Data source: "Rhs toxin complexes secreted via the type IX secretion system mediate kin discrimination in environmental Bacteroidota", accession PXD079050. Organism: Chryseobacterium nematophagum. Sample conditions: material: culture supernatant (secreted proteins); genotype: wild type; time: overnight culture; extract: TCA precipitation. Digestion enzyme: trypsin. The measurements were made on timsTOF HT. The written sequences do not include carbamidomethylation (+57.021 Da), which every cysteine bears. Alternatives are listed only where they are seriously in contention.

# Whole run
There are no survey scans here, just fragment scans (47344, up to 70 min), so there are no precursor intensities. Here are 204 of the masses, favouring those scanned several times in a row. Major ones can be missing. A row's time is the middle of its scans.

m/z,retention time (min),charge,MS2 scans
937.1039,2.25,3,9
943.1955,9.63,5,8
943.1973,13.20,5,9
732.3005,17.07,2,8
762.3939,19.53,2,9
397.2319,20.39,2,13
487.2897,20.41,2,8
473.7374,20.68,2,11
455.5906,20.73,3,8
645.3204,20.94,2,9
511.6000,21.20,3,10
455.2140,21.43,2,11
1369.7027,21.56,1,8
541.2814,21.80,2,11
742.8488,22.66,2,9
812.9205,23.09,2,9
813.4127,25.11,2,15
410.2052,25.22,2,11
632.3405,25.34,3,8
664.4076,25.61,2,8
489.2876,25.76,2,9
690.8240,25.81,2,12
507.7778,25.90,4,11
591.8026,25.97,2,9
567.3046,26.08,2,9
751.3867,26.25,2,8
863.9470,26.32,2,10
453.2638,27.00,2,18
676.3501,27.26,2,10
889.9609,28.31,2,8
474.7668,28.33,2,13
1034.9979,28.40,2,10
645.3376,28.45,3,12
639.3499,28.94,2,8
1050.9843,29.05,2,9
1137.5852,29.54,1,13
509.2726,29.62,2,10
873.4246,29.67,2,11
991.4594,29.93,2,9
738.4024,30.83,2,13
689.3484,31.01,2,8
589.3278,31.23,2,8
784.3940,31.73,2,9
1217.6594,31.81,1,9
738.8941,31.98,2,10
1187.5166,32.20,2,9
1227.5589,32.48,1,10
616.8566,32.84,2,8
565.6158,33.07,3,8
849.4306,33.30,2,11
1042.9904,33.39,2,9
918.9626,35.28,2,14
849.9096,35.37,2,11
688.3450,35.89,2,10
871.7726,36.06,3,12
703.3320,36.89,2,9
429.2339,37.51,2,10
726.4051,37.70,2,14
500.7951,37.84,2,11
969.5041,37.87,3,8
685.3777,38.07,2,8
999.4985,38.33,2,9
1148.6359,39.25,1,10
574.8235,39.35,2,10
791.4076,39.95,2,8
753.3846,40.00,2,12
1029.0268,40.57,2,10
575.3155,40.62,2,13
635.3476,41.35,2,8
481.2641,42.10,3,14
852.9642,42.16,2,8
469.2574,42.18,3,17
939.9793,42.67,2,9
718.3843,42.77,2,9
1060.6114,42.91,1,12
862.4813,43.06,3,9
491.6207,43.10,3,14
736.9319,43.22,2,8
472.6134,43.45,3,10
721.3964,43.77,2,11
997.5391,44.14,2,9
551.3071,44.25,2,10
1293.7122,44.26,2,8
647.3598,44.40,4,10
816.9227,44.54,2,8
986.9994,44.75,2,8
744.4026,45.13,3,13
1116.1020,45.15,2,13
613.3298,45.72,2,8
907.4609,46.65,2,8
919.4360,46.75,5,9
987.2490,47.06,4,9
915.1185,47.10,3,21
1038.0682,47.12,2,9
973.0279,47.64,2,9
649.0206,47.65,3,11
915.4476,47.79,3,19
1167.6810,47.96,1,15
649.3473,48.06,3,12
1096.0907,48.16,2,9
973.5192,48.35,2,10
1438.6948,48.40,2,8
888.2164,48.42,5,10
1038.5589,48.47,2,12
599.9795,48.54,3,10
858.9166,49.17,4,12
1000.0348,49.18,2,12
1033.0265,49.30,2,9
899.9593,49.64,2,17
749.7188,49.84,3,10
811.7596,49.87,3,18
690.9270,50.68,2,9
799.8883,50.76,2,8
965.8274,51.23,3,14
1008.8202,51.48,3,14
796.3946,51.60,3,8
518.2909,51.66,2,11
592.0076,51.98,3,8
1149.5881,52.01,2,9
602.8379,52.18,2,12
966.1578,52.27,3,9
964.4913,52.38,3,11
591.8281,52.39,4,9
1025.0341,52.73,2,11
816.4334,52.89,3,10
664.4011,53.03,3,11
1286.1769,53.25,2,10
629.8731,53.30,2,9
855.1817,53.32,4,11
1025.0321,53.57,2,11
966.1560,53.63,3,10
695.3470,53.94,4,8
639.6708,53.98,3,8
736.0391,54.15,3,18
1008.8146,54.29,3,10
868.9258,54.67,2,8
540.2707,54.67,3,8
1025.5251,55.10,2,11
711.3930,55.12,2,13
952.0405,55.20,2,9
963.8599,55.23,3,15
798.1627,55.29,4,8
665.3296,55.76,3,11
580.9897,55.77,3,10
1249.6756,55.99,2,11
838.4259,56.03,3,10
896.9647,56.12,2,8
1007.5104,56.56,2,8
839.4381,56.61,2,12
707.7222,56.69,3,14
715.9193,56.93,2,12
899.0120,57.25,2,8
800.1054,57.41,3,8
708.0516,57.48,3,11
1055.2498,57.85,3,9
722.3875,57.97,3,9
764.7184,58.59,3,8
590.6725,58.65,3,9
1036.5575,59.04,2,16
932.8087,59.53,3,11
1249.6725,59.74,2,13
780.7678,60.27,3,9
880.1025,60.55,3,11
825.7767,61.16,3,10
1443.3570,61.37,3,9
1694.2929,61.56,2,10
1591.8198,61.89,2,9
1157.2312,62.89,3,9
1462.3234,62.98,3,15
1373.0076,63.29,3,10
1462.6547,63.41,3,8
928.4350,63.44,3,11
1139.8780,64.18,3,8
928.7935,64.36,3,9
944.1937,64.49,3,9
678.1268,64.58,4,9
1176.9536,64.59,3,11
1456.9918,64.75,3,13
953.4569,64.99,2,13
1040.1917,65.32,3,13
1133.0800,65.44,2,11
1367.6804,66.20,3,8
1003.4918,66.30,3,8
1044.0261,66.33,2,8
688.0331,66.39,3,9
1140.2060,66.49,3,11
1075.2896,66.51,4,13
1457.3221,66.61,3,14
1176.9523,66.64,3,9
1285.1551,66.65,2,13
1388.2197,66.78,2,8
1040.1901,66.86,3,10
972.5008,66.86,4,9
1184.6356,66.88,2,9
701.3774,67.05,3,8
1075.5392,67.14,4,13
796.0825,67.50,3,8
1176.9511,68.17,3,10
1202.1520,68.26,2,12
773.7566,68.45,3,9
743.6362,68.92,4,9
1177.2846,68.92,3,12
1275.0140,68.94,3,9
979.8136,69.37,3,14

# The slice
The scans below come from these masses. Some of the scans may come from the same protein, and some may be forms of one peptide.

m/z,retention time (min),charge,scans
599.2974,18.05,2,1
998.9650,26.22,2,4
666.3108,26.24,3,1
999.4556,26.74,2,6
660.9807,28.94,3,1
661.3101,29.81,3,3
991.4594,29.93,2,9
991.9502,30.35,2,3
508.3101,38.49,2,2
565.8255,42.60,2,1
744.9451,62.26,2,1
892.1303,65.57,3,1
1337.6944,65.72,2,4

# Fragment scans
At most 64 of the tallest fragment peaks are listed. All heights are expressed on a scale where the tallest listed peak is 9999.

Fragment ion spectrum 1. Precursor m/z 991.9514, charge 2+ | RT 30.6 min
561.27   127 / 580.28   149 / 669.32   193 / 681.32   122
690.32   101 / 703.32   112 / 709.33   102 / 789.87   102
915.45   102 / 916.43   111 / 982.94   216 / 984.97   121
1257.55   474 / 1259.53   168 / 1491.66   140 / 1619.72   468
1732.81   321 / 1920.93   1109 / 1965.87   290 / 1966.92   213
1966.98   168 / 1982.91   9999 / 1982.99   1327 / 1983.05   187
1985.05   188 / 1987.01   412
Interpretation: SYIQSFPN(deam)Q(deam)GHTMNASAK (75%) or SYIQSFPNQ(deam)GHTMN(deam)ASAK (5%)
These differ only in where the modification sits.
From: Alpha/beta hydrolase (D1632_03905, A0A3M7LG72), if the peptide is right
Fragment ions (top candidate):
mz,ion
1982.91,prec
1257.55,y12
1619.72,y15
1732.81,y16
982.94,prec-H2O(2+)
1491.66,y14
561.27,b5-H2O
916.43,y9

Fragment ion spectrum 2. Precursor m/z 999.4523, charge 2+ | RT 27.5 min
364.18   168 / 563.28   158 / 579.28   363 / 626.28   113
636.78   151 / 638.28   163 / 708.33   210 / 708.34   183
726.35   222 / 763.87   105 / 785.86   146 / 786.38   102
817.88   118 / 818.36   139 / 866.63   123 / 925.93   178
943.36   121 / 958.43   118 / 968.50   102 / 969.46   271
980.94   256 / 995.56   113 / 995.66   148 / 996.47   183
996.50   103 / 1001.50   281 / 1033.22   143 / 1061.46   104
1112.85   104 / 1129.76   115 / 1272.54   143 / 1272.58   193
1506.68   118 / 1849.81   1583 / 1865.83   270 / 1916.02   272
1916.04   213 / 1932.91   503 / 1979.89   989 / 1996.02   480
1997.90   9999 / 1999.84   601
Interpretation: SYIQSFPNQGHTM(ox)N(deam)ASAK (55%) or SYIQSFPNQ(deam)GHTM(ox)NASAK (10%)
These differ only in where the modification sits.
From: Alpha/beta hydrolase (D1632_03905, A0A3M7LG72), if the peptide is right
Fragment ions (top candidate):
mz,ion
1997.90,prec
579.28,b5
726.35,b6
1272.58,y12
708.34,b6-H2O
364.18,b3
638.28,y6
636.78,y12(2+)
817.88,y15(2+)
1506.68,y14
1061.46,y10

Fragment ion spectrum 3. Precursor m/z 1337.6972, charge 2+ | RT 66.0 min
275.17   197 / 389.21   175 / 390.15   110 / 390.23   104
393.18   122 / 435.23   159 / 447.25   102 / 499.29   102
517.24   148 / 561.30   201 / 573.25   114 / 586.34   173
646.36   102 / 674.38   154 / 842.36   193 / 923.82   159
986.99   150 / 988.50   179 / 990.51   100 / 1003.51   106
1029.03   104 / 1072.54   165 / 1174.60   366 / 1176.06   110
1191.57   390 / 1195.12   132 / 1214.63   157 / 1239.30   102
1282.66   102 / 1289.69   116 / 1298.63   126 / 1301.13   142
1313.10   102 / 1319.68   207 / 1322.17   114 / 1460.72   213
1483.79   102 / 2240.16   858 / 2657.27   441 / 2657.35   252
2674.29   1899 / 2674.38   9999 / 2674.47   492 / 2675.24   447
Interpretation: LSSFPQIVDNIGLVELDCLNATGAK (90%)
From: DUF4352 domain-containing protein (D1632_07975, A0A3M7LBH6)
Fragment ions:
mz,ion
2674.38,prec
2240.16,y21
1191.57,y11
1460.72,y14
561.30,y6
275.17,y3
435.23,b4
1214.63,b11
674.38,y7
447.25,y5
1483.79,b14

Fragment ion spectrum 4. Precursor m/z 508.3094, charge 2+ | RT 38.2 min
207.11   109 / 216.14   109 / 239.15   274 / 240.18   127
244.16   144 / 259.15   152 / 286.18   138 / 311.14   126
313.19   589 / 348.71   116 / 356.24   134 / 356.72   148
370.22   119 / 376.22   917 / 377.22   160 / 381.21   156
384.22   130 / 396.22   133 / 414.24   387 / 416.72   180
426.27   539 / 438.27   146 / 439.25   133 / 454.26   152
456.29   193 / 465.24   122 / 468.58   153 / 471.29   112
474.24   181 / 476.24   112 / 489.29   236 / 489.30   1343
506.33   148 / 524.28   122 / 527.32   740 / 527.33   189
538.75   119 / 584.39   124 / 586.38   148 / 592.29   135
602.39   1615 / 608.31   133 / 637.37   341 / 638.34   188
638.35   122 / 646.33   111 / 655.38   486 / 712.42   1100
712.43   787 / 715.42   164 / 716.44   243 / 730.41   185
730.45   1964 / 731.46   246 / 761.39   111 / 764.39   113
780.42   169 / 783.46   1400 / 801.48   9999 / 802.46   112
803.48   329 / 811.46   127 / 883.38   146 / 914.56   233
Interpretation: TIAQILTQK (99%)
From: Alpha/beta hydrolase (D1632_03905, A0A3M7LG72)
Fragment ions:
mz,ion
801.48,y7
730.45,y6
602.39,y5
783.46,y7-H2O
489.30,y4
376.22,y3
712.43,y6-H2O
527.32,b5
313.19,internal IAQ
426.27,internal IAQI
414.24,b4
914.56,y8
356.72,y6-H2O(2+)
286.18,b3
396.22,b4-H2O
584.39,y5-H2O
471.29,y4-H2O

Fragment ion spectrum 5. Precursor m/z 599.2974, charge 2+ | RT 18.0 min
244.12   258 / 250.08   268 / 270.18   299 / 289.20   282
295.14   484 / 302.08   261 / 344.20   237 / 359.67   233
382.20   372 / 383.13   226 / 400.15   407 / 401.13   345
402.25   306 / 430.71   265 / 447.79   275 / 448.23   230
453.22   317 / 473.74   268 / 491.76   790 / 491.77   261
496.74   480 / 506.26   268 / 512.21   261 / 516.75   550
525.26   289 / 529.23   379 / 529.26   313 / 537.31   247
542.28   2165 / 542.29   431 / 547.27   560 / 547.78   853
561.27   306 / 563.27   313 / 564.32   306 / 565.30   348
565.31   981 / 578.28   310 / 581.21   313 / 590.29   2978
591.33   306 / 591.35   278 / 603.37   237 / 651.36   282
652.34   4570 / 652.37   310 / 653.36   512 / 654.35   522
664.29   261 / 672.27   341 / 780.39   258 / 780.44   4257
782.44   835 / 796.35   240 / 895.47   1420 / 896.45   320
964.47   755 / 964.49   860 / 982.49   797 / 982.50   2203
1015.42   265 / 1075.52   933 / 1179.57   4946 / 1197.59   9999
Interpretation: NTSDKSYNIR (99%)
From: DUF4352 domain-containing protein (D1632_07975, A0A3M7LBH6)
Fragment ions:
mz,ion
1197.59,prec
652.34,y5
780.44,y6
590.29,prec-H2O(2+)
982.50,y8
542.28,y9(2+)
895.47,y7
565.31,y4
964.49,y8-H2O
491.76,y8(2+)
400.15,b4-H2O
529.23,b5-NH3
401.13,b4-NH3
402.25,y3
796.35,b7
448.23,y7(2+)

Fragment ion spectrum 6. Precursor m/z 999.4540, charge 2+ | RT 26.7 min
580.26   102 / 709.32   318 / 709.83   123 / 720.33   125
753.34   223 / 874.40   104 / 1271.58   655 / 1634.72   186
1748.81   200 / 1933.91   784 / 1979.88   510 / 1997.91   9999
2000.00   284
Interpretation: SYIQ(deam)SFPNQGHTM(ox)NASAK (90%)
From: Alpha/beta hydrolase (D1632_03905, A0A3M7LG72)
Fragment ions:
mz,ion
1997.91,prec
1271.58,y12
709.32,b6-H2O
753.34,y14(2+)
1634.72,y15
720.33,y7-H2O
709.83,y13(2+)
874.40,y16(2+)
580.26,b5

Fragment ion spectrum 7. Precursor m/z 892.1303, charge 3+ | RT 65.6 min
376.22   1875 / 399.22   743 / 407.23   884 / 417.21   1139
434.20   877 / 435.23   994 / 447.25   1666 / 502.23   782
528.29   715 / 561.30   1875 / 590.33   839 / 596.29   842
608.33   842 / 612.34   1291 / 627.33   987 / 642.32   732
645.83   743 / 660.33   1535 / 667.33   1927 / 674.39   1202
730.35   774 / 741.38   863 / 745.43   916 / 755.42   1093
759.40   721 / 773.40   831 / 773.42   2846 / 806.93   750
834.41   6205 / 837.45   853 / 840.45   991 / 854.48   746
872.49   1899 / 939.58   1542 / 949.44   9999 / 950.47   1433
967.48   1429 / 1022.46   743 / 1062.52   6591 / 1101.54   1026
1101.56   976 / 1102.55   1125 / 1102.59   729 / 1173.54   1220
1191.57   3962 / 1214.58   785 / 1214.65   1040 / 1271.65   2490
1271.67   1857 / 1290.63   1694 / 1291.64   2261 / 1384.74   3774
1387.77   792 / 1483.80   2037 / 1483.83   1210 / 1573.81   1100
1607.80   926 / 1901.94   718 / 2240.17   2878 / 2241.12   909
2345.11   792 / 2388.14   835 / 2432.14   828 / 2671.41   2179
Same neutral mass as scan 3, at another charge and at about the same time. The peaks in common include scan 3's b4, b11, b14, y5, y6, y7, y11 and y21.
Interpretation: LSSFPQIVDNIGLVELDCLNATGAK (99%)
From: DUF4352 domain-containing protein (D1632_07975, A0A3M7LBH6)
Fragment ions:
mz,ion
949.44,y9
1062.52,y10
834.41,y8
1191.57,y11
1384.74,b13
2240.17,y21
773.42,b7
1291.64,y12 iso1
1483.80,b14
872.49,b8
376.22,y4
561.30,y6
1271.67,b12
1290.63,y12
447.25,y5
660.33,b6
1173.54,y11-H2O
674.39,y7
417.21,b4-H2O
1573.81,y15
755.42,b7-H2O
1214.65,b11
435.23,b4
1101.56,b10
745.43,a7
407.23,a4
596.29,y11(2+)
854.48,b8-H2O
645.83,y12(2+)
642.32,b6-H2O
1901.94,y18

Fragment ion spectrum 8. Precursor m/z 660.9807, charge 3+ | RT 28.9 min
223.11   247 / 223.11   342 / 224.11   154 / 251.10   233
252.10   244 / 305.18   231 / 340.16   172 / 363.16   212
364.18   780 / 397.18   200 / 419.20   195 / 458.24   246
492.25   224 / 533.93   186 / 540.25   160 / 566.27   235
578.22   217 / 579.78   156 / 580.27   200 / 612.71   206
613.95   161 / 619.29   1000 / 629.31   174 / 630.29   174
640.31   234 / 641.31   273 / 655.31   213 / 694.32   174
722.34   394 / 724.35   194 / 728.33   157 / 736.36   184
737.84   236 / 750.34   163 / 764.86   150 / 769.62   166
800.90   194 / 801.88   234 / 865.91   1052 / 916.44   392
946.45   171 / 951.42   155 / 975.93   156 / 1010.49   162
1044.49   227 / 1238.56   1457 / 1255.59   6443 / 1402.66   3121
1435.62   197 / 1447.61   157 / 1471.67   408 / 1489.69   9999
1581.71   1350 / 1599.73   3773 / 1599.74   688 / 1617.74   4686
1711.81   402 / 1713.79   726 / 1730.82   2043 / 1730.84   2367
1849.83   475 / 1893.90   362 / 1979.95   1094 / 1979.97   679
Interpretation: SYIQSFPNQGHTMNASAK (99%)
From: Alpha/beta hydrolase (D1632_03905, A0A3M7LG72)
Fragment ions:
mz,ion
1489.69,y14
1255.59,y12
1617.74,y15
1402.66,y13
1730.82,y16
1238.56,y12-NH3
865.91,y16(2+)
619.29,y12-H2O(2+)
364.18,b3
1713.79,y16-NH3
1599.74,y15-H2O
1471.67,y14-H2O
722.34,y7
916.44,y9
1893.90,y17
223.11,a2
737.84,b13-NH3(2+)
251.10,b2
305.18,y3
1044.49,y10
492.25,b4
655.31,prec-NH3(3+)
397.18,internal PNQG
630.29,b11(2+)
340.16,internal PNQ

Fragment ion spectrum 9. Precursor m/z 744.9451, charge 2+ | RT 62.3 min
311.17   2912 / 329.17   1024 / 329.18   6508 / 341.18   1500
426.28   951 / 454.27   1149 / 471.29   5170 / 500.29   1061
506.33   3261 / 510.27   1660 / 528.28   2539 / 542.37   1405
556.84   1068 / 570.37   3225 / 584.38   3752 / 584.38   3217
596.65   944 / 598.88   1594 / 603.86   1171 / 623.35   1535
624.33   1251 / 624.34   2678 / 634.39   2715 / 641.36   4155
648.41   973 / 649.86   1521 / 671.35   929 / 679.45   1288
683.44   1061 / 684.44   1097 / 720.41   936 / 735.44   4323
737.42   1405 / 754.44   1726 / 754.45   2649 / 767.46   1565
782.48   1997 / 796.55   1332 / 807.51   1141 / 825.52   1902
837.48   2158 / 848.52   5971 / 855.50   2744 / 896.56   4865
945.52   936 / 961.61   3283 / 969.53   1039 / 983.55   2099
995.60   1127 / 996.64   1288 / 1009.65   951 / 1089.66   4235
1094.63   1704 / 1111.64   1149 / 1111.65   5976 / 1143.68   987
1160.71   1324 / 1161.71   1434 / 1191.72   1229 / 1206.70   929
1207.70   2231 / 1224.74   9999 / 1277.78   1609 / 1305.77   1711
Interpretation: NTIAQILTQKLVF (99%)
From: Alpha/beta hydrolase (D1632_03905, A0A3M7LG72)
Fragment ions:
mz,ion
1224.74,b11
329.18,b3
1111.65,b10
848.52,y7
471.29,internal LTQK
735.44,y6
1089.66,y9
641.36,b6
961.61,y8
506.33,y4
311.17,b3-H2O
855.50,b8
634.39,y5
528.28,b5
1207.70,b11-NH3
837.48,b8-H2O
983.55,b9
754.44,b7
1094.63,b10-NH3
510.27,b5-H2O
623.35,b6-H2O
1161.71,y10 iso1
737.42,b7-NH3
1160.71,y10
624.33,b6-NH3
603.86,b11-H2O(2+)
500.29,a5
1143.68,y10-NH3

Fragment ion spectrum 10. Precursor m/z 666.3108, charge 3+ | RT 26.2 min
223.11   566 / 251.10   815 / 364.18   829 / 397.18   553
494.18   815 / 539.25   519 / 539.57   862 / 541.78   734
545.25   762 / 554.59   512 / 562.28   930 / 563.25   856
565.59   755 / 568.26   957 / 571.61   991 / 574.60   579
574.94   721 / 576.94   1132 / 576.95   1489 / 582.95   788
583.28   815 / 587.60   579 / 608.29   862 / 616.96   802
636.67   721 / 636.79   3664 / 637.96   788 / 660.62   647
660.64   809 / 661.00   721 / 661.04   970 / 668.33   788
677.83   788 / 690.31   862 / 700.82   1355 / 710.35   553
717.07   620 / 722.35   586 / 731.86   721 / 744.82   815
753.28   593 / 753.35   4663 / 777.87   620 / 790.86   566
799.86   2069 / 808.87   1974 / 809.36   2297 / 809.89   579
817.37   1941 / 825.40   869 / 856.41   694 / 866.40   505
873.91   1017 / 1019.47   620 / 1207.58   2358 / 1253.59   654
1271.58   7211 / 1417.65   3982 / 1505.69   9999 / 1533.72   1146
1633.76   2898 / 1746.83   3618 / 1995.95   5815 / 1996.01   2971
Against scan 6, this peptide measures about 0.98 Da lighter. The peaks in common include that scan's y12 and y14(2+). Moved by the same mass, divided by the ion's charge: that scan's y15 to 1633.76, y16(2+) to 873.91.
Interpretation: SYIQSFPNQGHTM(ox)NASAK (60%)
From: Alpha/beta hydrolase (D1632_03905, A0A3M7LG72), if the peptide is right
Fragment ions:
mz,ion
1505.69,y14
1271.58,y12
753.35,y14(2+)
1746.83,y16
1633.76,y15
1207.58,y12-CH4SO
809.36,y15-NH3(2+) iso1
808.87,y15-NH3(2+)
817.37,y15(2+)
700.82,y13-H2O(2+)
873.91,y16(2+)
364.18,b3
251.10,b2
744.82,y14-NH3(2+)
660.64,prec-NH3(3+)
1253.59,y12-H2O
223.11,a2

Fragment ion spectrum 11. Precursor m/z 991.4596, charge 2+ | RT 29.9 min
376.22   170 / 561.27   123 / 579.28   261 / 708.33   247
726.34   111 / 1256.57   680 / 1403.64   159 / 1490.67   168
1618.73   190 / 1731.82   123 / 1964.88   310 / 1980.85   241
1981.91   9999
Interpretation: SYIQSFPNQ(deam)GHTMNASAK (30%) or SYIQSFPNQGHTMN(deam)ASAK (30%) or SYIQSFPN(deam)QGHTMNASAK (25%)
These differ only in where the modification sits.
From: Alpha/beta hydrolase (D1632_03905, A0A3M7LG72)
Fragment ions (top candidate):
mz,ion
1981.91,prec
1256.57,y12
579.28,b5
708.33,b6-H2O
1618.73,y15
376.22,y4
1490.67,y14
1403.64,y13
561.27,b5-H2O
1731.82,y16
726.34,b6

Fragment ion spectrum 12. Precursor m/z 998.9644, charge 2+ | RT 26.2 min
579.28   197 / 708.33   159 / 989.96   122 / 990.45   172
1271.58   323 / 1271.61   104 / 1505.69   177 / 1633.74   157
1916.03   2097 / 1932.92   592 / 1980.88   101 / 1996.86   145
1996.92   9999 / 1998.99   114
Compared with scan 6, the neutral mass is about 0.98 Da lighter. Recurring here: that scan's y12. Moved by the same mass: that scan's b5 to 579.28, y15 to 1633.74.
Interpretation: SYIQSFPNQGHTM(ox)NASAK (60%)
From: Alpha/beta hydrolase (D1632_03905, A0A3M7LG72), if the peptide is right
Fragment ions:
mz,ion
1996.92,prec
1271.58,y12
579.28,b5
1505.69,y14
990.45,prec-NH3(2+)
708.33,b6-H2O
1633.74,y15
989.96,prec-H2O(2+)

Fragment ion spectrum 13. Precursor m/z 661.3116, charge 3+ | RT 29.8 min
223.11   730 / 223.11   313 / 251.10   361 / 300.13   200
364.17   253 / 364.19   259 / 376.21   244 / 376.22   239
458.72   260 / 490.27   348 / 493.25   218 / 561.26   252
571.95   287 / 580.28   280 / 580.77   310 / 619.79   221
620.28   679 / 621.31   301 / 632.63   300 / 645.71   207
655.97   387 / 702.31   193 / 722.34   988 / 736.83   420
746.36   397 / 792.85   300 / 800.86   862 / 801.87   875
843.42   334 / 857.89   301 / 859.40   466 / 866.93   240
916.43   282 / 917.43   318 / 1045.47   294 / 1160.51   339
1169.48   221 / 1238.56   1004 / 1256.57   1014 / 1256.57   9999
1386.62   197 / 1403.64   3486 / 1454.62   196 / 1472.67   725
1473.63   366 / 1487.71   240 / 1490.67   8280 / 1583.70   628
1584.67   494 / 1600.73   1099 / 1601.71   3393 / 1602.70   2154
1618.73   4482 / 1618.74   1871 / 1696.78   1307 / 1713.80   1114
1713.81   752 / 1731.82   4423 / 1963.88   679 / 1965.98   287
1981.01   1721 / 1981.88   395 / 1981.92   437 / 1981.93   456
Compared with scan 8, this peptide measures about 0.99 Da heavier. Shared peaks include scan 8's b2, b3, y7 and y9. Moved by the same mass: that scan's y10 to 1045.47, y12 to 1256.57, y13 to 1403.64, y14 to 1490.67, y15 to 1618.73.
Interpretation: SYIQSFPNQ(deam)GHTMNASAK (95%)
From: Alpha/beta hydrolase (D1632_03905, A0A3M7LG72)
Fragment ions:
mz,ion
1256.57,y12
1490.67,y14
1618.73,y15
1731.82,y16
1403.64,y13
1601.71,y15-NH3
1713.80,y16-H2O
1600.73,y15-H2O
1238.56,y12-H2O
722.34,y7
800.86,y15-H2O(2+)
223.11,a2
1472.67,y14-H2O
620.28,y12-NH3(2+)
859.40,y8
736.83,y14-H2O(2+)
1473.63,y14-NH3
251.10,b2
490.27,y5
917.43,y9 iso1
621.31,y6
857.89,y16-NH3(2+)
1045.47,y10
916.43,y9
458.72,y9(2+)
364.19,b3
561.26,b5-H2O
376.22,y4
619.79,y12-H2O(2+)
1386.62,y13-NH3

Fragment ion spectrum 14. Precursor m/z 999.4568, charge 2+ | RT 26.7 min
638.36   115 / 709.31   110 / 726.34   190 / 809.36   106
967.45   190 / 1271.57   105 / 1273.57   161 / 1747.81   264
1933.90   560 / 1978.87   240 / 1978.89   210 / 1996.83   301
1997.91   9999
Interpretation: SYIQ(deam)SFPNQGHTM(ox)NASAK (45%)
From: Alpha/beta hydrolase (D1632_03905, A0A3M7LG72), if the peptide is right
Fragment ions:
mz,ion
1997.91,prec
1747.81,y16
967.45,prec-CH4SO(2+)
709.31,b6-H2O
809.36,y15-NH3(2+)
1271.57,y12

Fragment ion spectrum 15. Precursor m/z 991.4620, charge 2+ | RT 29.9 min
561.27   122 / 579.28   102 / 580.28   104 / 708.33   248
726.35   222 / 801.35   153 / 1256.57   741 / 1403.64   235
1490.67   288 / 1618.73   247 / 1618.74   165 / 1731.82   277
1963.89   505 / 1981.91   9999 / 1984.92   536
Interpretation: SYIQSFPNQ(deam)GHTMNASAK (35%) or SYIQSFPN(deam)QGHTMNASAK (25%) or SYIQSFPNQGHTMN(deam)ASAK (25%)
These differ only in where the modification sits.
From: Alpha/beta hydrolase (D1632_03905, A0A3M7LG72)
Fragment ions (top candidate):
mz,ion
1981.91,prec
1256.57,y12
1490.67,y14
1731.82,y16
708.33,b6-H2O
1618.73,y15
1403.64,y13
726.35,b6
801.35,y15-NH3(2+)
561.27,b5-H2O
579.28,b5

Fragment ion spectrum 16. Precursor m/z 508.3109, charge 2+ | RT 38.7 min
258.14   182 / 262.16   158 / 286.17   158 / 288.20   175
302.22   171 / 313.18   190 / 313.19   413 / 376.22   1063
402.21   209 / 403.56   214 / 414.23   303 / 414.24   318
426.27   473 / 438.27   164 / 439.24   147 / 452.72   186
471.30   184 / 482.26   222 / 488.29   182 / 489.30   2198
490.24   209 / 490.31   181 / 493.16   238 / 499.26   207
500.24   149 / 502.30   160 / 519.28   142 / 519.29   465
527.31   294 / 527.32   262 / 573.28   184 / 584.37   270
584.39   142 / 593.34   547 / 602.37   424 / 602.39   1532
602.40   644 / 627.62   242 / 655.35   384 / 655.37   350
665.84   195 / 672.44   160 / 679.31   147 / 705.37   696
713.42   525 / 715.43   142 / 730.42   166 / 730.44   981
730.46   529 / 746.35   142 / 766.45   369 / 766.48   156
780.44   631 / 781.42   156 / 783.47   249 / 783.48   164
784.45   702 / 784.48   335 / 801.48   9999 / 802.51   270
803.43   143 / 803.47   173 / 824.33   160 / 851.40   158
Same precursor as scan 4. The peaks in common include scan 4's b4, b5, y3, y4, y5, y6 and y7.
Interpretation: TIAQILTQK (99%)
From: Alpha/beta hydrolase (D1632_03905, A0A3M7LG72)
Fragment ions:
mz,ion
801.48,y7
489.30,y4
602.39,y5
376.22,y3
730.44,y6
784.45,y7-NH3
713.42,y6-NH3
426.27,internal IAQI
313.19,internal IAQ
414.23,b4
584.37,y5-H2O
527.32,b5
783.47,y7-H2O
471.30,y4-H2O

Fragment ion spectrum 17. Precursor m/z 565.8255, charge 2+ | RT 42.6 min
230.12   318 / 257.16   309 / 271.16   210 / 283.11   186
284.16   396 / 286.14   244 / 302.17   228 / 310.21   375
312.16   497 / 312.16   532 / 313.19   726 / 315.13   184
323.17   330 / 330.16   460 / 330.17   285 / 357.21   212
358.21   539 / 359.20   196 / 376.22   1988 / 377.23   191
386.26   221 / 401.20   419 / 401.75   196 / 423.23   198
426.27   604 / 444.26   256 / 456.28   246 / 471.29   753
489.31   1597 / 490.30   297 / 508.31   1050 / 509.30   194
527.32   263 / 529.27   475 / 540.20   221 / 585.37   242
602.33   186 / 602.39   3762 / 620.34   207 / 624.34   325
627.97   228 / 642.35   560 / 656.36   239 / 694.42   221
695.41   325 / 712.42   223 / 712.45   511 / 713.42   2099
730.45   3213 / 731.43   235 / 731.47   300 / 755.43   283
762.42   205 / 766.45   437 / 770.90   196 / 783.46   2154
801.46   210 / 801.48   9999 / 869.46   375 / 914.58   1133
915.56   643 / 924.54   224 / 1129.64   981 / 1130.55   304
Relative to scan 16, the neutral mass is about 115.03 Da heavier. The peaks in common include scan 16's y3, y4, y5, y6 and y7. Moved by the same mass: that scan's b4 to 529.27 (b5 here), b5 to 642.35 (b6 here).
Interpretation: N(deam)TIAQILTQK (99%)
From: Alpha/beta hydrolase (D1632_03905, A0A3M7LG72)
Fragment ions:
mz,ion
801.48,y7
602.39,y5
730.45,y6
783.46,y7-H2O
713.42,y6-NH3
376.22,y3
489.31,y4
914.58,y8
508.31,y9(2+)
471.29,y4-H2O
313.19,internal IAQ
426.27,internal IAQI
642.35,b6
358.21,y3-H2O
712.45,y6-H2O
312.16,b3-H2O
529.27,b5
401.20,b4
624.34,b6-H2O
257.16,y2-H2O
330.17,b3
755.43,b7
456.28,internal QILT
585.37,y5-NH3
302.17,a3
357.21,y6-NH3(2+)
359.20,y3-NH3

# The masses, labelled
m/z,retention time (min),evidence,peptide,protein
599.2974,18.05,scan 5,NTSDKSYNIR,DUF4352 domain-containing protein (A0A3M7LBH6)
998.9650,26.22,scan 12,SYIQSFPNQGHTM(ox)NASAK (uncertain),"Alpha/beta hydrolase (A0A3M7LG72), if the peptide is right"
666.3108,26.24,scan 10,SYIQSFPNQGHTM(ox)NASAK (uncertain),"Alpha/beta hydrolase (A0A3M7LG72), if the peptide is right"
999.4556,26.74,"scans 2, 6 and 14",SYIQ(deam)SFPNQGHTM(ox)NASAK,Alpha/beta hydrolase (A0A3M7LG72)
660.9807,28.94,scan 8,SYIQSFPNQGHTMNASAK,Alpha/beta hydrolase (A0A3M7LG72)
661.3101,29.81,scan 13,SYIQSFPNQ(deam)GHTMNASAK,Alpha/beta hydrolase (A0A3M7LG72)
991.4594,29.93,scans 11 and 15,SYIQSFPNQ(deam)GHTMNASAK (site uncertain),Alpha/beta hydrolase (A0A3M7LG72)
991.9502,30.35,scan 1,SYIQSFPN(deam)Q(deam)GHTMNASAK (uncertain),"Alpha/beta hydrolase (A0A3M7LG72), if the peptide is right"
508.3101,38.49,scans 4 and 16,TIAQILTQK,Alpha/beta hydrolase (A0A3M7LG72)
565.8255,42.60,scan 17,N(deam)TIAQILTQK,Alpha/beta hydrolase (A0A3M7LG72)
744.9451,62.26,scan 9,NTIAQILTQKLVF,Alpha/beta hydrolase (A0A3M7LG72)
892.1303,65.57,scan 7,LSSFPQIVDNIGLVELDCLNATGAK,DUF4352 domain-containing protein (A0A3M7LBH6)
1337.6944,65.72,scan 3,LSSFPQIVDNIGLVELDCLNATGAK,DUF4352 domain-containing protein (A0A3M7LBH6)

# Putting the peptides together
- Scans 3, 5 and 7: 2 peptides of DUF4352 domain-containing protein (D1632_07975, A0A3M7LBH6). These scans cover residues 65-99 of its 168 residues.
- Scans 4, 6, 8, 9, 11, 13, 15, 16 and 17: 4 peptides of Alpha/beta hydrolase (D1632_03905, A0A3M7LG72). These scans cover residues 285-315 of its 315 residues. Scans 1, 2, 10, 12 and 14 may belong here too.